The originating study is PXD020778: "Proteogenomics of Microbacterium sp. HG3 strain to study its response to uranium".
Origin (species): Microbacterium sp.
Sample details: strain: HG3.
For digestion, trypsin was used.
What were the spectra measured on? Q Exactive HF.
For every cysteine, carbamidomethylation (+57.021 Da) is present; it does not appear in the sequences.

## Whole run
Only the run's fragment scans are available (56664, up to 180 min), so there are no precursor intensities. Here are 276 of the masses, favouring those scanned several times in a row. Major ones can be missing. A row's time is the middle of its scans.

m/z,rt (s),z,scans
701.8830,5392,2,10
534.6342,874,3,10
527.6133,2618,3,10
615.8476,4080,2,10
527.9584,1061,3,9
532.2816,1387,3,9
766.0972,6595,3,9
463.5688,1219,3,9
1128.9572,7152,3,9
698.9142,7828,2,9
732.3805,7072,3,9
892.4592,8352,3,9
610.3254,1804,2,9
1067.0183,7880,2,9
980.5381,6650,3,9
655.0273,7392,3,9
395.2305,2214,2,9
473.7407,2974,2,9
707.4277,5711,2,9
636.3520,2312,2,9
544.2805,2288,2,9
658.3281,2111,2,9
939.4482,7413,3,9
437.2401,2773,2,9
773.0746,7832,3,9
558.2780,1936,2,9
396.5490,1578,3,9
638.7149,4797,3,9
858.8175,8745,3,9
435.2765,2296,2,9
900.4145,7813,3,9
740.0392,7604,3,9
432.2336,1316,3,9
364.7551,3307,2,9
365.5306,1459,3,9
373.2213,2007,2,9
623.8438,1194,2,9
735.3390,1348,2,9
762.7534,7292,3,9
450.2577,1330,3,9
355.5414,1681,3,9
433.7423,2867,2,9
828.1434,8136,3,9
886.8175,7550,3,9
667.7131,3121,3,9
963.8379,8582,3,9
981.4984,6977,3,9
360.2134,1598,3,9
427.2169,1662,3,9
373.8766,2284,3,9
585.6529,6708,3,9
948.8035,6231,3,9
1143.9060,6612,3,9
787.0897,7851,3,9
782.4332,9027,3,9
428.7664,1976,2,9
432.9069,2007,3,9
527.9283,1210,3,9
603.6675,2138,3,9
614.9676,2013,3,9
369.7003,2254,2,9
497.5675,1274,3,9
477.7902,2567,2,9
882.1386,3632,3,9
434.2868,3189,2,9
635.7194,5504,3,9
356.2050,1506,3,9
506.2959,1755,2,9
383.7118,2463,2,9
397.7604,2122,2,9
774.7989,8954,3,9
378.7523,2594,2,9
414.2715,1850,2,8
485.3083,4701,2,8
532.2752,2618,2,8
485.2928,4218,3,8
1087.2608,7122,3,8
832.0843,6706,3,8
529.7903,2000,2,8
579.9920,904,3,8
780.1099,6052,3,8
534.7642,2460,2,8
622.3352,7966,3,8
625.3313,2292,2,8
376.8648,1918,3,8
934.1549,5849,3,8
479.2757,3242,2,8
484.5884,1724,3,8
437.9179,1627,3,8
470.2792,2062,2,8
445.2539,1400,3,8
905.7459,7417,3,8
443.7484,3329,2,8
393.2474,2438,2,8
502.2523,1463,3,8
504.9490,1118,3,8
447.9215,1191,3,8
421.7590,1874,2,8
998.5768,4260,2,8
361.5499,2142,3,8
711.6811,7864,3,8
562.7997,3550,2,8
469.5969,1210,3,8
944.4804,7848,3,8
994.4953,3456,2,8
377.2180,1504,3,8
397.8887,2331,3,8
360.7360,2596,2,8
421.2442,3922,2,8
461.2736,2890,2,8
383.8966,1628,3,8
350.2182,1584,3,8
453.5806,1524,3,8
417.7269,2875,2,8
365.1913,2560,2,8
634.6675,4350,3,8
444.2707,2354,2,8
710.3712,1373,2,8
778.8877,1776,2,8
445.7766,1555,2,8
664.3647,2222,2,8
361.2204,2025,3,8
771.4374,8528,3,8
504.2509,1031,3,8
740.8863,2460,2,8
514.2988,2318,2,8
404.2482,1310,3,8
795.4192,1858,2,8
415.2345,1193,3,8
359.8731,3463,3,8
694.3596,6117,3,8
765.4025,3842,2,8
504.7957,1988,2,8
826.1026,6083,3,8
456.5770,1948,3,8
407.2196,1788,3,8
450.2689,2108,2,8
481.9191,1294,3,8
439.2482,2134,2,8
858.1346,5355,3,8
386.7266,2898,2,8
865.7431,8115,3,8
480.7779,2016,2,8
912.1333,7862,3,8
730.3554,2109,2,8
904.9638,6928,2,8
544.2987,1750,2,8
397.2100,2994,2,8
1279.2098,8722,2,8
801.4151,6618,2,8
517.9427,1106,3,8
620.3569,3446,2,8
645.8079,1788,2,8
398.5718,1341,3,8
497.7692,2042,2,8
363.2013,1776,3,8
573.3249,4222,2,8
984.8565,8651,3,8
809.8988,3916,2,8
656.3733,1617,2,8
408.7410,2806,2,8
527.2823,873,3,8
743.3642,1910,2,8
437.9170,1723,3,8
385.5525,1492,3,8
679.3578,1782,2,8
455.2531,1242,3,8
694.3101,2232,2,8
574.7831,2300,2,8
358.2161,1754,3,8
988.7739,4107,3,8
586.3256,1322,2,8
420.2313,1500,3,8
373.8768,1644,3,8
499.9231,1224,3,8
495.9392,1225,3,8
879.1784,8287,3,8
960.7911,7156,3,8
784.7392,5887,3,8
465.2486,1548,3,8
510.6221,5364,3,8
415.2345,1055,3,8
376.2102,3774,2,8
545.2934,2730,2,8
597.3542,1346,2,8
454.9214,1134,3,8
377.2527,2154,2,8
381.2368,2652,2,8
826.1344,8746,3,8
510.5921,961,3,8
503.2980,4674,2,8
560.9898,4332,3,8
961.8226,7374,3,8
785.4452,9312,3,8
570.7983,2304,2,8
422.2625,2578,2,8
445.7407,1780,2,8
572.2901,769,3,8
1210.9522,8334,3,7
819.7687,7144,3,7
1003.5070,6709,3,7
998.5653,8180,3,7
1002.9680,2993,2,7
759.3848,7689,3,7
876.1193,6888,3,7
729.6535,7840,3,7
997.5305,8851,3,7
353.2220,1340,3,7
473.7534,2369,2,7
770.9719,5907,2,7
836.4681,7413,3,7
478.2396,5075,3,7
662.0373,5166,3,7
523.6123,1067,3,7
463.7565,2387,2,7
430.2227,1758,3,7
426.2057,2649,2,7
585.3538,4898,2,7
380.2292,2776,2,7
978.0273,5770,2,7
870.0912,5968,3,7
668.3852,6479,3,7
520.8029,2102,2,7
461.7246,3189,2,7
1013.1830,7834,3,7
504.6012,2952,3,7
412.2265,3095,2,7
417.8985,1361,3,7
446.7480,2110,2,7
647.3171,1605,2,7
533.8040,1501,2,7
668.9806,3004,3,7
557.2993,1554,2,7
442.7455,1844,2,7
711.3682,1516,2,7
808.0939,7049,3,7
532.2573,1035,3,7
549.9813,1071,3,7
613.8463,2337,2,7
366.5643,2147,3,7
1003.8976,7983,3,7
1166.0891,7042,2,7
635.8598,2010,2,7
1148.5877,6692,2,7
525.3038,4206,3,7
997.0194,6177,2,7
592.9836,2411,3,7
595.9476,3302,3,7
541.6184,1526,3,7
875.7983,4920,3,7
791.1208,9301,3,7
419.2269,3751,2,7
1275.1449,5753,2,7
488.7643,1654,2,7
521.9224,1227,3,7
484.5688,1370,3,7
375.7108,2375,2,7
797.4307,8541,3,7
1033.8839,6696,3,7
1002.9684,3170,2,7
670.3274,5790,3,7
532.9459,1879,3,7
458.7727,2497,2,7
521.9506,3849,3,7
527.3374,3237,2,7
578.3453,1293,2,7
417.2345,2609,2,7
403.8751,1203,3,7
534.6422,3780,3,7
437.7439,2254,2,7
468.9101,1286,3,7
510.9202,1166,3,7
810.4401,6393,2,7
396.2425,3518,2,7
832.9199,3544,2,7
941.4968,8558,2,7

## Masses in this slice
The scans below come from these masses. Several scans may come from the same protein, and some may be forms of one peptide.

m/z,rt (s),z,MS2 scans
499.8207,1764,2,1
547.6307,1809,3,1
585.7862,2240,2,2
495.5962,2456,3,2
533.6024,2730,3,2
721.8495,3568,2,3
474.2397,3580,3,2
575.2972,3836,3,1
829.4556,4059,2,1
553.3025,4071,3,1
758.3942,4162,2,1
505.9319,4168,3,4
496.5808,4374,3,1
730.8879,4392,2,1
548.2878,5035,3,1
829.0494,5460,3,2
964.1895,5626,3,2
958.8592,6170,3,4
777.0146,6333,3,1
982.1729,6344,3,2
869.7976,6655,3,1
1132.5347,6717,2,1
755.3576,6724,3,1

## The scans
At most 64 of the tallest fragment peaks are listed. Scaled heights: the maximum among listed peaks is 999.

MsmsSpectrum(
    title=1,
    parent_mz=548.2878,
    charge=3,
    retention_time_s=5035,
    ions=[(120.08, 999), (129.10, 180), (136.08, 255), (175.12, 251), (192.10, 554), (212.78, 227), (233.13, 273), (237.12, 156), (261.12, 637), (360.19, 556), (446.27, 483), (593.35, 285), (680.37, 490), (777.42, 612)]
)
Identified fragments:
- 175.12: y_1 +R
- 446.27: y_4 +GLT
- 593.35: y_5 +F
- 680.37: y_6 +S
- 777.42: y_7 +P
- 237.12: a_2
- 233.13: internal PY-CO
- 261.12: internal PY
- 360.19: internal PYV
- 120.08: Imm-F
- 136.08: Imm-Y
Top hit: YTPYVIEPSFGLTR (prob. 0.90)
Source protein: Glycine--tRNA ligase (NMQ05_16380, A0ACD4B4R8, Microbacterium maritypicum)

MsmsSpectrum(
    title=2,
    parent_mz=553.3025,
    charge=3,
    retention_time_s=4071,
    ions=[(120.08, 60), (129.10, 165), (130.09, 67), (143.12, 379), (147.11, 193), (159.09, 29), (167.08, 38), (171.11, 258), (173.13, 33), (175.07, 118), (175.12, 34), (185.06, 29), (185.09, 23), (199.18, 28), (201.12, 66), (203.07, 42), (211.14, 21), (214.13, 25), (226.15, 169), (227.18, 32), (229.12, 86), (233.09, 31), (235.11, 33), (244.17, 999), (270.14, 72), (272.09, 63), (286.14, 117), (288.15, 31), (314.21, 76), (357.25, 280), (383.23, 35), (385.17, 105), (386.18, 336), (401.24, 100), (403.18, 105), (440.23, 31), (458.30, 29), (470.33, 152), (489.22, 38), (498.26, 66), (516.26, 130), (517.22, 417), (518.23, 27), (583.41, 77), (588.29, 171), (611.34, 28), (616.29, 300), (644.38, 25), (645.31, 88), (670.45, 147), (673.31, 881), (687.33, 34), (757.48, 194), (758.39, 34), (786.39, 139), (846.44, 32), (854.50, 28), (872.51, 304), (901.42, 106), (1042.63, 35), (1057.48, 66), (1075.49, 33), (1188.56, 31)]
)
Identified fragments:
- 147.11: y_1 +K
- 244.17: y_2 +P
- 357.25: y_3 +L
- 470.33: y_4 +I
- 583.41: y_5 +I
- 670.45: y_6 +S
- 757.48: y_7 +S
- 872.51: y_8 +D
- 1042.63: y_10 +GL
- 214.13: b_2 +GR
- 386.18: b_4 +GD
- 517.22: b_5 +M
- 616.29: b_6 +V
- 673.31: b_7 +G
- 786.39: b_8 +L
- 901.42: b_9 +D
- 1075.49: b_11 +SS
- 1188.56: b_12 +I
- 129.10: y_1-H2O
- 130.09: y_1-NH3
- 226.15: y_2-H2O
- 854.50: y_8-H2O
- 1057.48: b_11-H2O
- 489.22: a_5
- 588.29: a_6
- 645.31: a_7
- 758.39: a_8
- 143.12: internal GL-CO
- 171.11: internal GL
- 173.13: internal SI-CO
- 175.07: internal SS
- 185.06: internal DS-H2O
- 199.18: internal II-CO
- 201.12: internal SI
- 203.07: internal DS
- 211.14: internal LP
- 227.18: internal II
- 229.12: internal LD
- 270.14: internal SSI-H2O
- 286.14: internal GLD
- 288.15: internal SSI
- 314.21: internal SII
- 401.24: internal SSII
- 403.18: internal LDSS
Top hit: GRGDMVGLDSSIILPK (prob. 0.99)
Source protein: Glycine--tRNA ligase (NMQ05_16380, A0ACD4B4R8, Microbacterium maritypicum)

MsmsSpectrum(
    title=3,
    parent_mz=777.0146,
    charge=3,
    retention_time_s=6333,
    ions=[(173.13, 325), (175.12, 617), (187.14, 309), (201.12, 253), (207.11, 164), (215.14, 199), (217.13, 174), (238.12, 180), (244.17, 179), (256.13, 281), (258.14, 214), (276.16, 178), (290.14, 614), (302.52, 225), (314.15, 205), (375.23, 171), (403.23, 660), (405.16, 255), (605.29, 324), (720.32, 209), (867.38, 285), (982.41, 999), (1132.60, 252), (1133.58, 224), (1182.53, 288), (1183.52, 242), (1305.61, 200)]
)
Identified fragments:
- 175.12: y_1 +R
- 290.14: y_2 +D
- 605.29: y_5 +SLD
- 867.38: y_7 +FD
- 982.41: y_8 +D
- 1182.53: y_10 +TV
- 173.13: internal VT-CO
- 201.12: internal VT
- 238.12: internal GTP-H2O
- 256.13: internal GTP
Top hit: QDEIGTPFCVTVDFDSLDDR (prob. 0.90)
Source protein: Glycine--tRNA ligase (NMQ05_16380, A0ACD4B4R8, Microbacterium maritypicum)

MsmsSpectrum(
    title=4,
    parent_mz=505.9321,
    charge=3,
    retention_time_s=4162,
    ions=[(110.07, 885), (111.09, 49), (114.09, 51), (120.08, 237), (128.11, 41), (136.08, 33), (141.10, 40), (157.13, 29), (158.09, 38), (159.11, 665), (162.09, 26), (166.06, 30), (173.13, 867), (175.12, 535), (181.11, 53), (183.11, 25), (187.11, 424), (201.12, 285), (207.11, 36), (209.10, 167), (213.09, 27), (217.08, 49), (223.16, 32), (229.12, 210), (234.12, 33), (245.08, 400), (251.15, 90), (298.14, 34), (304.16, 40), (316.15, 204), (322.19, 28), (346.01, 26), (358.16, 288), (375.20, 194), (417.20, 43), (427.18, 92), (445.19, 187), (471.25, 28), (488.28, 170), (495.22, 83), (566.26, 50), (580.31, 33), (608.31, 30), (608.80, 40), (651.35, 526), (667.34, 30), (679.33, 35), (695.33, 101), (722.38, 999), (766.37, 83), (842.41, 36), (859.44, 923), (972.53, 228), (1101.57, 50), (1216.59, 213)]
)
Identified fragments:
- 175.12: y_1 +R
- 304.16: y_2 +E
- 375.20: y_3 +A
- 488.28: y_4 +L
- 651.35: y_5 +Y
- 722.38: y_6 +A
- 859.44: y_7 +H
- 972.53: y_8 +L
- 1101.57: y_9 +E
- 1216.59: y_10 +D
- 608.80: y_10++
- 187.11: b_2 +VS
- 158.09: y_1-NH3
- 842.41: y_7-NH3
- 159.11: a_2
- 173.13: internal SI-CO
- 181.11: internal HA-CO
- 183.11: internal SI-H2O
- 201.12: internal SI
- 209.10: internal HA
- 217.08: internal DE-CO
- 223.16: internal LH-CO
- 229.12: internal ID
- 245.08: internal DE
- 251.15: internal LH
- 298.14: internal SID-H2O
- 316.15: internal SID
- 322.19: internal LHA
- 358.16: internal IDE
- 445.19: internal SIDE
- 471.25: internal IDEL
- 495.22: internal DELH
- 110.07: Imm-H
- 136.08: Imm-Y
Top hit: VSIDELHAYLAER (prob. 0.99)
Source protein: Glycine--tRNA ligase (NMQ05_16380, A0ACD4B4R8, Microbacterium maritypicum)

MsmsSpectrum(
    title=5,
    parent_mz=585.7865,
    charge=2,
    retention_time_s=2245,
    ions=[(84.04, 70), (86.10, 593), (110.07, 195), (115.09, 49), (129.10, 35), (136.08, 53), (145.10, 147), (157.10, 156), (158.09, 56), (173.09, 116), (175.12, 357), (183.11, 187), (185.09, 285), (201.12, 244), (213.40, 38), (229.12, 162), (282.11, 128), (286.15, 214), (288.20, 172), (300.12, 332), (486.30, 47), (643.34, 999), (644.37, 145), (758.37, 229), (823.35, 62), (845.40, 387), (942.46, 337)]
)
Identified fragments:
- 175.12: y_1 +R
- 288.20: y_2 +L
- 643.34: y_5 +PEE
- 758.37: y_6 +D
- 845.40: y_7 +S
- 942.46: y_8 +P
- 229.12: b_2 +LD
- 158.09: y_1-NH3
- 201.12: a_2
- 157.10: internal PS-CO
- 185.09: internal PS
- 282.11: internal DPS-H2O
- 300.12: internal DPS
- 84.04: Imm-E-H2O
- 86.10: Imm-L/I
Top hit: LDPSDPEELR (prob. 0.99)

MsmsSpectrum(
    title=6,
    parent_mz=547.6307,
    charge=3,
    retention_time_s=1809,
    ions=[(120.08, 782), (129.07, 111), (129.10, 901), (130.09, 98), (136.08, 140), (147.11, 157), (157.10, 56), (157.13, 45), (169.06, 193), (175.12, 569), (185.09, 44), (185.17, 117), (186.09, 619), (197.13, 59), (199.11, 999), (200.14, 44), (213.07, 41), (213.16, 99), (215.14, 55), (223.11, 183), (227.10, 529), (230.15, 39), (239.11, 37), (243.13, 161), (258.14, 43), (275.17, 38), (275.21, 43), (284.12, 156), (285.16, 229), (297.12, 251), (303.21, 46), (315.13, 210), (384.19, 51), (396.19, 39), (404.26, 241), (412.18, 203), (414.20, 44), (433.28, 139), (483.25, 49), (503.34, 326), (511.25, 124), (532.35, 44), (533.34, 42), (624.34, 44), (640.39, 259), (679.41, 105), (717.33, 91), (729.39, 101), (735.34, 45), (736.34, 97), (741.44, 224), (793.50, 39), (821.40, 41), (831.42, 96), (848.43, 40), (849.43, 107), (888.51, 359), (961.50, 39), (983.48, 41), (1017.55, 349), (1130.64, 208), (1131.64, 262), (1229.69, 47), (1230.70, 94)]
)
Identified fragments:
- 175.12: y_1 +R
- 303.21: y_2 +K
- 404.26: y_3 +T
- 503.34: y_4 +V
- 640.39: y_5 +H
- 741.44: y_6 +T
- 888.51: y_7 +F
- 1017.55: y_8 +E
- 1130.64: y_9 +L
- 1229.69: y_10 +V
- 227.10: b_2 +PE
- 284.12: b_3 +G
- 412.18: b_4 +Q
- 511.25: b_5 +V
- 624.34: b_6 +L
- 983.48: b_9-H2O
- 199.11: a_2
- 384.19: a_4
- 483.25: a_5
- 185.17: internal VL-CO
- 186.09: internal GQ
- 213.16: internal VL
- 215.14: internal LE-CO
- 230.15: internal TK
- 239.11: internal TH
- 243.13: internal LE
- 285.16: internal GQV
- 297.12: internal EGQ-H2O
- 315.13: internal EGQ
- 414.20: internal EGQV
- 120.08: Imm-F
- 1131.64: y_9 isotope
Top hit: PEGQVLEFTHVTKR (prob. 0.99)
Source protein: ATP-binding cassette domain-containing protein (PWF71_15430, A0AAJ6AMQ3, Microbacterium maritypicum)

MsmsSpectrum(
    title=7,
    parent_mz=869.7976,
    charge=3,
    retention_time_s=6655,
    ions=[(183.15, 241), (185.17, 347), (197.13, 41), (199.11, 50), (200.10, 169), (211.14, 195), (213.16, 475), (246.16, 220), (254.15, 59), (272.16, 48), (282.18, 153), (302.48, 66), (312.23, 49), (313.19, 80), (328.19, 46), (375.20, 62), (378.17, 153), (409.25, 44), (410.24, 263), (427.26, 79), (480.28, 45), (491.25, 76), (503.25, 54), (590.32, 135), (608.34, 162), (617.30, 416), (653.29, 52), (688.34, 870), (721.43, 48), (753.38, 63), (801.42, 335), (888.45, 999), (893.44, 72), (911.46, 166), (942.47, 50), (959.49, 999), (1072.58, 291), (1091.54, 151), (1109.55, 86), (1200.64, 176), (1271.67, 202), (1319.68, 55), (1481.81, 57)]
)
Identified fragments: no assignments
Top hit: unassigned

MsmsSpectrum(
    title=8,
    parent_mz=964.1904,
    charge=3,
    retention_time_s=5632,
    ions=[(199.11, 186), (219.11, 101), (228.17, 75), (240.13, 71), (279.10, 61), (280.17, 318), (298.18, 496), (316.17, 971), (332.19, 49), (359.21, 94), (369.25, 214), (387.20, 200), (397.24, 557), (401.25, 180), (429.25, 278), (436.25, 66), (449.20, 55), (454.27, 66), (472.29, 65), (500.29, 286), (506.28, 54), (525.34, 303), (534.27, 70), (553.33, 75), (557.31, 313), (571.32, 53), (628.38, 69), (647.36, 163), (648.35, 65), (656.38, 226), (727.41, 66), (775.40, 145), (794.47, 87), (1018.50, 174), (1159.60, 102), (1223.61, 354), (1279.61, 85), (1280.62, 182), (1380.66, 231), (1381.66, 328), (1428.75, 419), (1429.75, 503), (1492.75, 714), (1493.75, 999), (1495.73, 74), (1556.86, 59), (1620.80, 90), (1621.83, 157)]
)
Identified fragments:
- 1223.61: y_11
- 1492.75: y_14 +PAT
- 219.11: b_2 +FA
- 316.17: b_3 +P
- 387.20: b_4 +A
- 534.27: b_5 +F
- 647.36: b_6 +L
- 1428.75: y_14-CH4SO
- 359.21: a_4
- 506.28: a_5
- 240.13: internal APA
- 280.17: internal VPT-H2O
- 298.18: internal VPT
- 397.24: internal VPTV
- 429.25: internal PAFL
- 500.29: internal PAFLA
- 557.31: internal PAFLAG
- 1429.75: y_14-CH4SO isotope
- 1493.75: y_14 isotope
Top hit: FAPAFLAGVPTVVKPATPTGYLAEAM[Oxidation]VR (prob. 0.90)

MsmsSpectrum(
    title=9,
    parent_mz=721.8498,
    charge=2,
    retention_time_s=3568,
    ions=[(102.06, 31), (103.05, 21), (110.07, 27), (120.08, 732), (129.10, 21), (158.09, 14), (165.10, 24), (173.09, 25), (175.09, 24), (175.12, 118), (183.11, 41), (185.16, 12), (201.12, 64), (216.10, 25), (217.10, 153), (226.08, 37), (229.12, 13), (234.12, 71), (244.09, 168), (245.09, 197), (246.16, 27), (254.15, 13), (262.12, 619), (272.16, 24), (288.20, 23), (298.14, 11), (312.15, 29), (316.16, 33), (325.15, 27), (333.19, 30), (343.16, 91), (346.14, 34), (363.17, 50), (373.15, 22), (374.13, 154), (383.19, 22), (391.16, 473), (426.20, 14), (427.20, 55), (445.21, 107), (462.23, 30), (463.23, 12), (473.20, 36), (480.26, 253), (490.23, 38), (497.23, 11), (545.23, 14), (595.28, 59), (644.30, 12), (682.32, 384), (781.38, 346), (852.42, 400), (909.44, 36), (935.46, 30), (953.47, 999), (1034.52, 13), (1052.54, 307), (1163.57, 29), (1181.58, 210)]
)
Identified fragments:
- 175.12: y_1 +R
- 246.16: y_2 +A
- 333.19: y_3 +S
- 480.26: y_4 +F
- 595.28: y_5 +D
- 682.32: y_6 +S
- 781.38: y_7 +V
- 852.42: y_8 +A
- 953.47: y_9 +T
- 1052.54: y_10 +V
- 1181.58: y_11 +E
- 262.12: b_2 +FN
- 391.16: b_3 +E
- 490.23: b_4 +V
- 158.09: y_1-NH3
- 316.16: y_3-NH3
- 463.23: y_4-NH3
- 935.46: y_9-H2O
- 1034.52: y_10-H2O
- 1163.57: y_11-H2O
- 245.09: b_2-NH3
- 373.15: b_3-H2O
- 374.13: b_3-NH3
- 473.20: b_4-NH3
- 644.30: b_6-H2O
- 234.12: a_2
- 363.17: a_3
- 462.23: a_4
- 173.09: internal TA
- 183.11: internal VT-H2O
- 201.12: internal VT
- 216.10: internal NE-CO
- 226.08: internal NE-H2O
- 229.12: internal EV
- 244.09: internal NE
- 254.15: internal VTA-H2O
- 272.16: internal VTA
- 325.15: internal NEV-H2O
- 343.16: internal NEV
- 102.06: Imm-E
- 120.08: Imm-F
Top hit: FNEVTAVSDFSAR (prob. 0.99)
Source protein: ATP-binding cassette domain-containing protein (PWF71_15430, A0AAJ6AMQ3, Microbacterium maritypicum)

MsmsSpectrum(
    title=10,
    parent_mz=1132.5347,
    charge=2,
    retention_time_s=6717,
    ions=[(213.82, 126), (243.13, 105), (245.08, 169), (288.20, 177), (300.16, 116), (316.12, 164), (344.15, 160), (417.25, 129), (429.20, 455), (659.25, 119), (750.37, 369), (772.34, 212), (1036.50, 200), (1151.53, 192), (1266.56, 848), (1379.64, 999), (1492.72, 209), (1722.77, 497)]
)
Identified fragments:
- 288.20: y_2 +LR
- 417.25: y_3 +E
- 750.37: y_6 +AFD
- 1036.50: y_9 +NTA
- 1151.53: y_10 +D
- 1266.56: y_11 +D
- 1379.64: y_12 +L
- 1492.72: y_13 +I
- 1722.77: y_15 +DD
- 300.16: b_3 +IAD
- 429.20: b_4 +E
- 772.34: b_7 +IDD
- 245.08: internal DE
- 316.12: internal ADE
- 344.15: internal IDD
Top hit: IADEIDDILDDNTAAFDELR (prob. 0.99)

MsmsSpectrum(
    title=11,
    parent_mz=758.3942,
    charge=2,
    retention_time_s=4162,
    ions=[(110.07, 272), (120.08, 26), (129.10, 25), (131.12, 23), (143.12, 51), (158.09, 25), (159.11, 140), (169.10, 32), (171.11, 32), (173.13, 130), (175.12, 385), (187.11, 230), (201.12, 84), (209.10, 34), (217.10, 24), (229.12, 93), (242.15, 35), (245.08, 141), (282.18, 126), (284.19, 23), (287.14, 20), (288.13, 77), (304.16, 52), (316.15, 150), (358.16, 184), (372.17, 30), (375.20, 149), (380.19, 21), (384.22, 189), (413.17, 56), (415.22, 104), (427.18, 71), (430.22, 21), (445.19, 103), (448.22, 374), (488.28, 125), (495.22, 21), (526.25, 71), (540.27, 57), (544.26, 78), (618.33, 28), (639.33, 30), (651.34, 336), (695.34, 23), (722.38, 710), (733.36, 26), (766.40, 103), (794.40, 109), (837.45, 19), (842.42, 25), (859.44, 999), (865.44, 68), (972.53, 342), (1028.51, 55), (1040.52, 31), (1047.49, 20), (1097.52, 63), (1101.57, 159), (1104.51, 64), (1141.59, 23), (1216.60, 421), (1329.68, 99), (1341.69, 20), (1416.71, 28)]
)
The same neutral mass as scan 4, at another charge and at about the same time. Shared peaks include that scan's y_3, y_4, y_5, y_6, y_7, y_8, y_9 and y_10.
Identified fragments:
- 175.12: y_1 +R
- 304.16: y_2 +E
- 375.20: y_3 +A
- 488.28: y_4 +L
- 651.34: y_5 +Y
- 722.38: y_6 +A
- 859.44: y_7 +H
- 430.22: y_7++
- 972.53: y_8 +L
- 1101.57: y_9 +E
- 1216.60: y_10 +D
- 1329.68: y_11 +I
- 1416.71: y_12 +S
- 187.11: b_2 +VS
- 415.22: b_4 +ID
- 544.26: b_5 +E
- 794.40: b_7 +LH
- 865.44: b_8 +A
- 1028.51: b_9 +Y
- 1141.59: b_10 +L
- 158.09: y_1-NH3
- 287.14: y_2-NH3
- 842.42: y_7-NH3
- 169.10: b_2-H2O
- 282.18: b_3-H2O
- 526.25: b_5-H2O
- 159.11: a_2
- 837.45: a_8
- 173.13: internal SI-CO
- 201.12: internal SI
- 209.10: internal HA
- 229.12: internal ID
- 245.08: internal DE
- 316.15: internal SID
- 358.16: internal IDE
- 372.17: internal HAY
- 380.19: internal ELH
- 445.19: internal SIDE
- 495.22: internal DELH
- 110.07: Imm-H
Top hit: VSIDELHAYLAER (prob. 0.99)
Source protein: Glycine--tRNA ligase (NMQ05_16380, A0ACD4B4R8, Microbacterium maritypicum)

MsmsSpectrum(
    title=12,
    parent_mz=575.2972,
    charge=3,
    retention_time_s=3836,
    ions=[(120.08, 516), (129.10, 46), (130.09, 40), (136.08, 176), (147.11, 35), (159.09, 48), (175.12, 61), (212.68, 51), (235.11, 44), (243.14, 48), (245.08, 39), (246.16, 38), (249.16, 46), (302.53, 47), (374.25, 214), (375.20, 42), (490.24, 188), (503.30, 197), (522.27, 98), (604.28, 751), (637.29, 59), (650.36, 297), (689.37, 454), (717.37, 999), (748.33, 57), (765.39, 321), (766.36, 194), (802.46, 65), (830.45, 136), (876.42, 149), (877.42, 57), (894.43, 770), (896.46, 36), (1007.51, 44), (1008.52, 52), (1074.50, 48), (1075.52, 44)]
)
Identified fragments:
- 147.11: y_1 +K
- 374.25: y_3 +AR
- 503.30: y_4 +E
- 650.36: y_5 +F
- 765.39: y_6 +D
- 894.43: y_7 +E
- 1007.51: y_8 +I
- 490.24: b_4
- 604.28: b_5 +N
- 717.37: b_6 +L
- 830.45: b_7 +I
- 129.10: y_1-H2O
- 130.09: y_1-NH3
- 876.42: y_7-H2O
- 877.42: y_7-NH3
- 689.37: a_6
- 802.46: a_7
- 243.14: internal IE
- 245.08: internal ED
- 120.08: Imm-F
- 1008.52: y_8 isotope
Top hit: FRADNLIEDFEARK (prob. 0.99)
Source protein: Glycine--tRNA ligase (NMQ05_16380, A0ACD4B4R8, Microbacterium maritypicum)

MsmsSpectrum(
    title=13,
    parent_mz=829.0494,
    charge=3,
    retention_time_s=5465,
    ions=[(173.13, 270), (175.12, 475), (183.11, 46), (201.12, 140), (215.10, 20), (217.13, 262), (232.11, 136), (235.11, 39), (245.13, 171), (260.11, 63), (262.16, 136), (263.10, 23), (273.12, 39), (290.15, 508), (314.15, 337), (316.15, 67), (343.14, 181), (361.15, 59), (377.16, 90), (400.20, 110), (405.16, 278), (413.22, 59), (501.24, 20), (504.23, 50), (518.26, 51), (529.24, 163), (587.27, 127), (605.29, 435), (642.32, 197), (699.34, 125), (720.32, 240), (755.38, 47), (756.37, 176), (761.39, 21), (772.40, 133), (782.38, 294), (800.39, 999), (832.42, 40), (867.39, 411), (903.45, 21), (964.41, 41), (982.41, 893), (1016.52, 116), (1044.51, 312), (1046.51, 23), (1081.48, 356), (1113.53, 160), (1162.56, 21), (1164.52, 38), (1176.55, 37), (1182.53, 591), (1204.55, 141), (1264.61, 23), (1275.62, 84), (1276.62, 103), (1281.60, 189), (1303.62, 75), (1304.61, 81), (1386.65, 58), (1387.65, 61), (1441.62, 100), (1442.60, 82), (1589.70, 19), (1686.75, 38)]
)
Against scan 3, this peptide measures about 156.10 Da heavier. Recurring here: scan 3's y_1, y_2, y_5, y_7, y_8 and y_10.
Identified fragments:
- 175.12: y_1 +R
- 290.15: y_2 +D
- 518.26: y_4 +LD
- 605.29: y_5 +S
- 720.32: y_6 +D
- 867.39: y_7 +F
- 982.41: y_8 +D
- 1081.48: y_9 +V
- 1182.53: y_10 +T
- 1281.60: y_11 +V
- 1441.62: y_12 +C
- 400.20: b_3 +RQD
- 529.24: b_4 +E
- 642.32: b_5 +I
- 699.34: b_6 +G
- 800.39: b_7 +T
- 1044.51: b_9 +PF
- 1204.55: b_10 +C
- 1303.62: b_11 +V
- 273.12: y_2-NH3
- 964.41: y_8-H2O
- 1164.52: y_10-H2O
- 782.38: b_7-H2O
- 1386.65: b_12-H2O
- 1016.52: a_9
- 1176.55: a_10
- 1275.62: a_11
- 173.13: internal VT-CO
- 183.11: internal VT-H2O
- 201.12: internal VT
- 215.10: internal VD
- 217.13: internal PF-CO
- 232.11: internal CV-CO
- 235.11: internal DF-CO
- 245.13: internal PF
- 260.11: internal CV
- 263.10: internal DF
- 316.15: internal TVD
- 343.14: internal CVT-H2O
- 361.15: internal CVT
- 405.16: internal PFC
- 504.23: internal PFCV
- 1276.62: a_11 isotope
- 1304.61: b_11 isotope
- 1387.65: b_12-H2O isotope
Top hit: RQDEIGTPFCVTVDFDSLDDR (prob. 0.99)
Source protein: Glycine--tRNA ligase (NMQ05_16380, A0ACD4B4R8, Microbacterium maritypicum)

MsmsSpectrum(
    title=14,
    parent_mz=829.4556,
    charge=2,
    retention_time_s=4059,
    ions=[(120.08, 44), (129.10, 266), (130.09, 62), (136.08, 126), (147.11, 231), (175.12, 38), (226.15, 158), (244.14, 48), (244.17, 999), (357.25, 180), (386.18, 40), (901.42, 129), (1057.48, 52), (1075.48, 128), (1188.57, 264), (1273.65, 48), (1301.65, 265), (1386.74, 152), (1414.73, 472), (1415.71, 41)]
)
Same neutral mass as scan 2, in a different charge state and at about the same time. The peaks in common include that scan's b_4, b_9, b_11, b_12, y_1, y_2 and y_3.
Identified fragments:
- 147.11: y_1 +K
- 244.17: y_2 +P
- 357.25: y_3 +L
- 386.18: b_4
- 901.42: b_9
- 1075.48: b_11 +SS
- 1188.57: b_12 +I
- 1301.65: b_13 +I
- 1414.73: b_14 +L
- 129.10: y_1-H2O
- 130.09: y_1-NH3
- 226.15: y_2-H2O
- 1057.48: b_11-H2O
- 1273.65: a_13
- 1386.74: a_14
Top hit: GRGDMVGLDSSIILPK (prob. 0.90)
Source protein: Glycine--tRNA ligase (NMQ05_16380, A0ACD4B4R8, Microbacterium maritypicum)

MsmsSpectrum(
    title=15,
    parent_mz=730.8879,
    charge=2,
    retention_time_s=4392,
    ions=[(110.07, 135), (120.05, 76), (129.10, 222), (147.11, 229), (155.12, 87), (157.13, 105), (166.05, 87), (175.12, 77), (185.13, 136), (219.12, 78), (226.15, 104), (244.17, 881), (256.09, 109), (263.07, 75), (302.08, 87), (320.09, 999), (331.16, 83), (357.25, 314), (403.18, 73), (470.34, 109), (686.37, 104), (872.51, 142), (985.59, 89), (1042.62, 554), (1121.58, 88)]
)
Relative to scan 2, the neutral mass is about 197.12 Da lighter. The peaks in common include that scan's y_1, y_2, y_3, y_4, y_8 and y_10. Moved by the same mass: that scan's b_5 to 320.09 (b_3 here).
Identified fragments:
- 147.11: y_1 +K
- 244.17: y_2 +P
- 357.25: y_3 +L
- 470.34: y_4 +I
- 872.51: y_8
- 985.59: y_9 +L
- 1042.62: y_10 +G
- 320.09: b_3 +GDM[Oxidation]
- 129.10: y_1-H2O
- 226.15: y_2-H2O
- 256.09: b_3-CH4SO
- 302.08: b_3-H2O
- 263.07: internal DM[Oxidation]
- 403.18: internal LDSS
Top hit: GDM[Oxidation]VGLDSSIILPK (prob. 0.99)
Source protein: Glycine--tRNA ligase (NMQ05_16380, A0ACD4B4R8, Microbacterium maritypicum)

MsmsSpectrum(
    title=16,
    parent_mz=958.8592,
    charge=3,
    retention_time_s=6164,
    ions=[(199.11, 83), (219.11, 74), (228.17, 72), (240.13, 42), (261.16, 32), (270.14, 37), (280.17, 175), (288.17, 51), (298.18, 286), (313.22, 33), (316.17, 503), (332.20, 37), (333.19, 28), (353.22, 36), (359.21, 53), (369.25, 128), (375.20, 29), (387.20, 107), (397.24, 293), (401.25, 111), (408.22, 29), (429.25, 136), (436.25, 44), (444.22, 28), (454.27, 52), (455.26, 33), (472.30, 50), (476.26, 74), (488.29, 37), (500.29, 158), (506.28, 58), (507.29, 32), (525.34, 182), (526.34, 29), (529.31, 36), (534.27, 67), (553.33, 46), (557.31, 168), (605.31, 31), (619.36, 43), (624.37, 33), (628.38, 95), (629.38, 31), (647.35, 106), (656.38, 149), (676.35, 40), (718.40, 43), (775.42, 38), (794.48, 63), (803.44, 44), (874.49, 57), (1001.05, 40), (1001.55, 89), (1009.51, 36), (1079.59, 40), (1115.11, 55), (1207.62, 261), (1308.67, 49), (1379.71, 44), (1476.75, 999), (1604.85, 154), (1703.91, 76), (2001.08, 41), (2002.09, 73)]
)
Against scan 8, this peptide measures about 15.99 Da lighter. The peaks in common include that scan's b_2, b_3, b_4, b_5 and b_6. Moved by the same mass: scan 8's y_11 to 1207.62, y_14 to 1476.75.
Identified fragments:
- 476.26: y_4
- 605.31: y_5 +E
- 676.35: y_6 +A
- 1009.51: y_9 +GYL
- 1207.62: y_11 +PT
- 1308.67: y_12 +T
- 1379.71: y_13 +A
- 1476.75: y_14 +P
- 1604.85: y_15 +K
- 1703.91: y_16 +V
- 2001.08: y_19 +PTV
- 1001.05: y_19++
- 219.11: b_2 +FA
- 316.17: b_3 +P
- 387.20: b_4 +A
- 534.27: b_5 +F
- 647.35: b_6 +L
- 718.40: b_7 +A
- 775.42: b_8 +G
- 874.49: b_9 +V
- 288.17: a_3
- 359.21: a_4
- 506.28: a_5
- 199.11: internal PT
- 228.17: internal VK
- 240.13: internal APA
- 261.16: internal FL
- 270.14: internal PAT
- 280.17: internal VPT-H2O
- 298.18: internal VPT
- 332.20: internal AFL
- 397.24: internal VPTV
- 429.25: internal PAFL
- 500.29: internal PAFLA
- 525.34: internal PTVVK
- 557.31: internal PAFLAG
- 1001.55: y_19++ isotope
- 2002.09: y_19 isotope
Top hit: FAPAFLAGVPTVVKPATPTGYLAEAMVR (prob. 0.99)

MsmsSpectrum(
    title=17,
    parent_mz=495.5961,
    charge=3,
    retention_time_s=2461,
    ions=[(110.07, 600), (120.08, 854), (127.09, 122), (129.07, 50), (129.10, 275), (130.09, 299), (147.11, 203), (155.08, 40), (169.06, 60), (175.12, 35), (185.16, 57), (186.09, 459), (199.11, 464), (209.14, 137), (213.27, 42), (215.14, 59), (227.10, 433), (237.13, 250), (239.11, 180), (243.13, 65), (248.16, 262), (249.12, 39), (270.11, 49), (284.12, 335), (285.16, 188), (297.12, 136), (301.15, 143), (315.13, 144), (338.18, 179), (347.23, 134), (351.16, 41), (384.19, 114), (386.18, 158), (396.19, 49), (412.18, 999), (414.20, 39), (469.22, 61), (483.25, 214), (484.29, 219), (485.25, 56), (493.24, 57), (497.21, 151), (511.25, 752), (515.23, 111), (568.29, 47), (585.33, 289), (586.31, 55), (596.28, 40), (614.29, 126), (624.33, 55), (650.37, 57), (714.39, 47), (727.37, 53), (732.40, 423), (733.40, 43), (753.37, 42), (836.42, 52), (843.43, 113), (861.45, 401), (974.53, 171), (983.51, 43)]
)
Relative to scan 6, this peptide measures about 156.10 Da lighter. The peaks in common include that scan's b_2, b_3, b_4, b_5 and b_6. Moved by the same mass: scan 6's y_2 to 147.11 (y_1 here), y_3 to 248.16 (y_2 here), y_4 to 347.23 (y_3 here), y_5 to 484.29 (y_4 here), y_6 to 585.33 (y_5 here).
Identified fragments:
- 147.11: y_1 +K
- 248.16: y_2 +T
- 347.23: y_3 +V
- 484.29: y_4 +H
- 585.33: y_5 +T
- 732.40: y_6 +F
- 861.45: y_7 +E
- 974.53: y_8 +L
- 227.10: b_2 +PE
- 284.12: b_3 +G
- 412.18: b_4 +Q
- 511.25: b_5 +V
- 624.33: b_6 +L
- 753.37: b_7 +E
- 129.10: y_1-H2O
- 130.09: y_1-NH3
- 714.39: y_6-H2O
- 843.43: y_7-H2O
- 493.24: b_5-H2O
- 199.11: a_2
- 384.19: a_4
- 483.25: a_5
- 186.09: internal GQ
- 209.14: internal HV-CO
- 215.14: internal LE-CO
- 237.13: internal HV
- 239.11: internal TH
- 243.13: internal LE
- 249.12: internal FT
- 285.16: internal GQV
- 297.12: internal EGQ-H2O
- 315.13: internal EGQ
- 338.18: internal THV
- 386.18: internal FTH
- 414.20: internal EGQV
- 485.25: internal FTHV
- 515.23: internal EFTH
- 110.07: Imm-H
- 120.08: Imm-F
Top hit: PEGQVLEFTHVTK (prob. 0.99)
Source protein: ATP-binding cassette domain-containing protein (PWF71_15430, A0AAJ6AMQ3, Microbacterium maritypicum)

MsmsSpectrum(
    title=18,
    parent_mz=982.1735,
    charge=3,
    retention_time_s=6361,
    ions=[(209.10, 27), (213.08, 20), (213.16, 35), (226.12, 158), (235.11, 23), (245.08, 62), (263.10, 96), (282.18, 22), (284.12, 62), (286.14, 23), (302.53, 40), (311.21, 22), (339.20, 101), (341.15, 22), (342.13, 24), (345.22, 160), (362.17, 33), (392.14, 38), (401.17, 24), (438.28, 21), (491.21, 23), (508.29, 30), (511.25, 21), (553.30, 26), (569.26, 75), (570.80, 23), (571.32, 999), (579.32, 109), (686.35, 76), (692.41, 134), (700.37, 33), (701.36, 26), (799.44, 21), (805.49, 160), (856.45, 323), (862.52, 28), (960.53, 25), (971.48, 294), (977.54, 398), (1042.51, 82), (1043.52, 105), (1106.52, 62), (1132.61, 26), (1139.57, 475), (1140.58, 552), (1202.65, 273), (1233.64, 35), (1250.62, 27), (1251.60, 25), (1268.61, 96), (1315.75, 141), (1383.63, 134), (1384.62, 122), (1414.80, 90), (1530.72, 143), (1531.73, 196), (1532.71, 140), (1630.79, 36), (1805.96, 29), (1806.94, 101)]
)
Identified fragments:
- 345.22: y_3 +GIR
- 571.32: y_5 +PE
- 686.35: y_6 +D
- 799.44: y_7 +L
- 856.45: y_8 +G
- 971.48: y_9 +N[Deamidated]
- 1042.51: y_10 +A
- 1139.57: y_11 +P
- 1268.61: y_12 +E
- 1383.63: y_13 +D
- 1530.72: y_14 +F
- 508.29: b_5
- 579.32: b_6 +A
- 692.41: b_7 +L
- 805.49: b_8 +L
- 862.52: b_9 +G
- 977.54: b_10 +D
- 1202.65: b_13 +PGA
- 1315.75: b_14 +L
- 1414.80: b_15 +V
- 1805.96: b_18 +FDE
- 553.30: y_5-H2O
- 1251.60: y_12-NH3
- 282.18: b_3-H2O
- 209.10: internal AH
- 213.16: internal LV
- 226.12: internal PGA
- 235.11: internal FD-CO
- 245.08: internal DE
- 263.10: internal FD
- 284.12: internal PAN[Deamidated]
- 286.14: internal LGD
- 339.20: internal PGAL
- 341.15: internal DPGA
- 342.13: internal DEP
- 362.17: internal VFD
- 392.14: internal FDE
- 401.17: internal N[Deamidated]GLD
- 491.21: internal VFDE
- 569.26: internal PAN[Deamidated]GLD
- 1043.52: y_10 isotope
- 1140.58: y_11 isotope
- 1531.73: y_14 isotope
Top hit: LSVAHALLGDPGALVFDEPAN[Deamidated]GLDPEGIR (prob. 0.99)
Source protein: ATP-binding cassette domain-containing protein (PWF71_15430, A0AAJ6AMQ3, Microbacterium maritypicum)

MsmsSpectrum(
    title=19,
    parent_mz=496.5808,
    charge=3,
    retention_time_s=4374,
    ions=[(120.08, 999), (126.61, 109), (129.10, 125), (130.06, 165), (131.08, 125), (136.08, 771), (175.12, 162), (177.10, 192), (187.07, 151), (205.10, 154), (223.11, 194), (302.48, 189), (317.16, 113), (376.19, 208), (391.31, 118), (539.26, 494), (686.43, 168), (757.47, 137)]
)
Identified fragments:
- 175.12: y_1 +R
- 376.19: y_4 +GGS
- 539.26: y_5 +Y
- 205.10: b_2 +GF
- 177.10: a_2
- 187.07: internal GE
- 120.08: Imm-F
- 136.08: Imm-Y
Top hit: GFVFQAGEIYGGSR (prob. 0.90)
Source protein: Glycine--tRNA ligase (NMQ05_16380, A0ACD4B4R8, Microbacterium maritypicum)

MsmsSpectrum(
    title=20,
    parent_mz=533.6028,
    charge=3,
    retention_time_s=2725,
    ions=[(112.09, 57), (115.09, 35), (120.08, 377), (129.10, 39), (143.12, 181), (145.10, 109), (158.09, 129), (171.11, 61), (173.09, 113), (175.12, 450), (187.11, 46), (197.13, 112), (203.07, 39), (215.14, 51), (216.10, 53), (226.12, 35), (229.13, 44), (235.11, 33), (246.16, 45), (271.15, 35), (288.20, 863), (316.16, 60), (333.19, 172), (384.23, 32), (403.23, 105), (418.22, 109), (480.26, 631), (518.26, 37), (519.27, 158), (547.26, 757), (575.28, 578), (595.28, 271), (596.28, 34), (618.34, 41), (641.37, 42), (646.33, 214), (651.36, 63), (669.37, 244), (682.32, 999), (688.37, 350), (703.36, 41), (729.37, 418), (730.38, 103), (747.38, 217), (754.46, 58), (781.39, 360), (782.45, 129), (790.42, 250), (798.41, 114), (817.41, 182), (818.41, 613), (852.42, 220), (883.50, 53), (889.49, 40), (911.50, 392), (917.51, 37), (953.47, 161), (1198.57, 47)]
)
Against scan 9, the neutral mass is about 156.10 Da heavier. The peaks in common include that scan's y_2, y_3, y_4, y_5, y_6, y_7, y_8 and y_9. Shifted by that mass: scan 9's b_2 to 418.22 (b_3 here), b_3 to 547.26 (b_4 here), b_4 to 646.33 (b_5 here).
Identified fragments:
- 175.12: y_1 +R
- 246.16: y_2 +A
- 333.19: y_3 +S
- 480.26: y_4 +F
- 595.28: y_5 +D
- 682.32: y_6 +S
- 781.39: y_7 +V
- 852.42: y_8 +A
- 953.47: y_9 +T
- 418.22: b_3 +RFN
- 547.26: b_4 +E
- 646.33: b_5 +V
- 747.38: b_6 +T
- 818.41: b_7 +A
- 158.09: y_1-NH3
- 229.13: y_2-NH3
- 316.16: y_3-NH3
- 518.26: y_10-NH3++
- 729.37: b_6-H2O
- 519.27: a_4
- 618.34: a_5
- 790.42: a_7
- 145.10: internal TA-CO
- 173.09: internal TA
- 187.11: internal VS
- 203.07: internal SD
- 235.11: internal FS
- 112.09: Imm-R-NH3
- 120.08: Imm-F
Top hit: RFNEVTAVSDFSAR (prob. 0.99)
Source protein: ATP-binding cassette domain-containing protein (PWF71_15430, A0AAJ6AMQ3, Microbacterium maritypicum)
Probable co-eluting peptide: IGGRPSTLELGDDLR, 3+, precursor 533.62. Ions: b_2 171.11, y_2 288.20, y_3 403.23, y_5 575.28, b_7 669.37, y_6 688.37, y_7 817.41, b_9 911.50

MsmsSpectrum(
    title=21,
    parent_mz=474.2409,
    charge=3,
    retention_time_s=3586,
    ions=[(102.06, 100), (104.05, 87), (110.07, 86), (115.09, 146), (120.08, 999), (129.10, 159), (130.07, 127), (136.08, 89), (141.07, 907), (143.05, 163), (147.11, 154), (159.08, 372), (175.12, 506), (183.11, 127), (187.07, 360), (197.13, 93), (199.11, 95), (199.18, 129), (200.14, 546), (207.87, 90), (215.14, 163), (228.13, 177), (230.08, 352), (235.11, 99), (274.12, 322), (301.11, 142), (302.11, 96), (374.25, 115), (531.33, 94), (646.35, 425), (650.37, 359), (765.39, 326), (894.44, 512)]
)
Against scan 12, this peptide measures about 303.17 Da lighter. The peaks in common include scan 12's y_1, y_3, y_5, y_6 and y_7. Shifted by that mass: that scan's b_4 to 187.07 (b_2 here), b_5 to 301.11 (b_3 here).
Identified fragments:
- 147.11: y_1 +K
- 374.25: y_3 +AR
- 650.37: y_5 +FE
- 765.39: y_6 +D
- 894.44: y_7 +E
- 187.07: b_2 +AD
- 301.11: b_3 +N
- 129.10: y_1-H2O
- 159.08: a_2
- 102.06: Imm-E
- 120.08: Imm-F
Top hit: ADNLIEDFEARK (prob. 0.99)
Source protein: Glycine--tRNA ligase (NMQ05_16380, A0ACD4B4R8, Microbacterium maritypicum)

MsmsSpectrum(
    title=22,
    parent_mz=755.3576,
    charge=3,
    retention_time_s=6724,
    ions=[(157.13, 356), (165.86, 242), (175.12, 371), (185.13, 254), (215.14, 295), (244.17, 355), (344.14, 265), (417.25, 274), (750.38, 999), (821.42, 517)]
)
Identified fragments:
- 175.12: y_1 +R
- 417.25: y_3 +EL
- 750.38: y_6 +AFD
- 821.42: y_7 +A
- 185.13: b_2 +IA
- 157.13: a_2
- 344.14: internal IDD
Top hit: IADEIDDILDDNTAAFDELR (prob. 0.90)

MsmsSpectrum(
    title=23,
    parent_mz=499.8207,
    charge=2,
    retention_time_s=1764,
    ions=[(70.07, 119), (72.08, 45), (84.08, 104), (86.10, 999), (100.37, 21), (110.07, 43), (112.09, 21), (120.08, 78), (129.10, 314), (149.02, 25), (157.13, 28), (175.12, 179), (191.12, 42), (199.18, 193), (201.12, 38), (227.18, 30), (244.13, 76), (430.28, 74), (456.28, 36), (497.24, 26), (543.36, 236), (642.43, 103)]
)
Identified fragments:
- 175.12: y_1 +R
- 430.28: y_4 +ALA
- 543.36: y_5 +I
- 642.43: y_6 +V
- 456.28: b_4
- 201.12: a_2
- 244.13: internal DK
- 72.08: Imm-V
- 84.08: Imm-K-NH3
- 86.10: Imm-L/I
- 112.09: Imm-R-NH3
Top hit: LDKVIALAR (prob. 0.99)
Source protein: Glycine--tRNA ligase (NMQ05_16380, A0ACD4B4R8, Microbacterium maritypicum)

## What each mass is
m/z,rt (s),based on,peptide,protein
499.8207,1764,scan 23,LDKVIALAR,Glycine--tRNA ligase (A0ACD4B4R8)
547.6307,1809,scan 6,PEGQVLEFTHVTKR,ATP-binding cassette domain-containing protein (A0AAJ6AMQ3)
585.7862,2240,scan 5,LDPSDPEELR,-
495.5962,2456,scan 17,PEGQVLEFTHVTK,ATP-binding cassette domain-containing protein (A0AAJ6AMQ3)
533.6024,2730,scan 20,RFNEVTAVSDFSAR,ATP-binding cassette domain-containing protein (A0AAJ6AMQ3)
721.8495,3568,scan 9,FNEVTAVSDFSAR,ATP-binding cassette domain-containing protein (A0AAJ6AMQ3)
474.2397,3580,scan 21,ADNLIEDFEARK,Glycine--tRNA ligase (A0ACD4B4R8)
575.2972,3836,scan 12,FRADNLIEDFEARK,Glycine--tRNA ligase (A0ACD4B4R8)
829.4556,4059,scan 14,GRGDMVGLDSSIILPK,Glycine--tRNA ligase (A0ACD4B4R8)
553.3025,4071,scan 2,GRGDMVGLDSSIILPK,Glycine--tRNA ligase (A0ACD4B4R8)
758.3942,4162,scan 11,VSIDELHAYLAER,Glycine--tRNA ligase (A0ACD4B4R8)
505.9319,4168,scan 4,VSIDELHAYLAER,Glycine--tRNA ligase (A0ACD4B4R8)
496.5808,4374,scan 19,GFVFQAGEIYGGSR,Glycine--tRNA ligase (A0ACD4B4R8)
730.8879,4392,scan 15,GDM[Oxidation]VGLDSSIILPK,Glycine--tRNA ligase (A0ACD4B4R8)
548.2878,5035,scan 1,YTPYVIEPSFGLTR,Glycine--tRNA ligase (A0ACD4B4R8)
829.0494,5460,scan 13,RQDEIGTPFCVTVDFDSLDDR,Glycine--tRNA ligase (A0ACD4B4R8)
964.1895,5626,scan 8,FAPAFLAGVPTVVKPATPTGYLAEAM[Oxidation]VR,-
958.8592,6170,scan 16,FAPAFLAGVPTVVKPATPTGYLAEAMVR,-
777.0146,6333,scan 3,QDEIGTPFCVTVDFDSLDDR,Glycine--tRNA ligase (A0ACD4B4R8)
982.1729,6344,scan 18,LSVAHALLGDPGALVFDEPAN[Deamidated]GLDPEGIR,ATP-binding cassette domain-containing protein (A0AAJ6AMQ3)
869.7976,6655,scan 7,unknown,-
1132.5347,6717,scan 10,IADEIDDILDDNTAAFDELR,-
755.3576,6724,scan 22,IADEIDDILDDNTAAFDELR,-

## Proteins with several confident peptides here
- Scans 1, 2, 3, 4, 11, 12, 13, 14, 15, 19, 21 and 23: 10 peptides of Glycine--tRNA ligase (NMQ05_16380, A0ACD4B4R8, Microbacterium maritypicum). These scans cover residues 7-15, 18-31, 58-73, 99-112, 316-329, 410-430 and 445-457 of its 461 residues.
- Scans 6, 9, 17, 18 and 20: 5 peptides of ATP-binding cassette domain-containing protein (PWF71_15430, A0AAJ6AMQ3, Microbacterium maritypicum). These scans cover residues 2-28 and 141-169 of its 666 residues.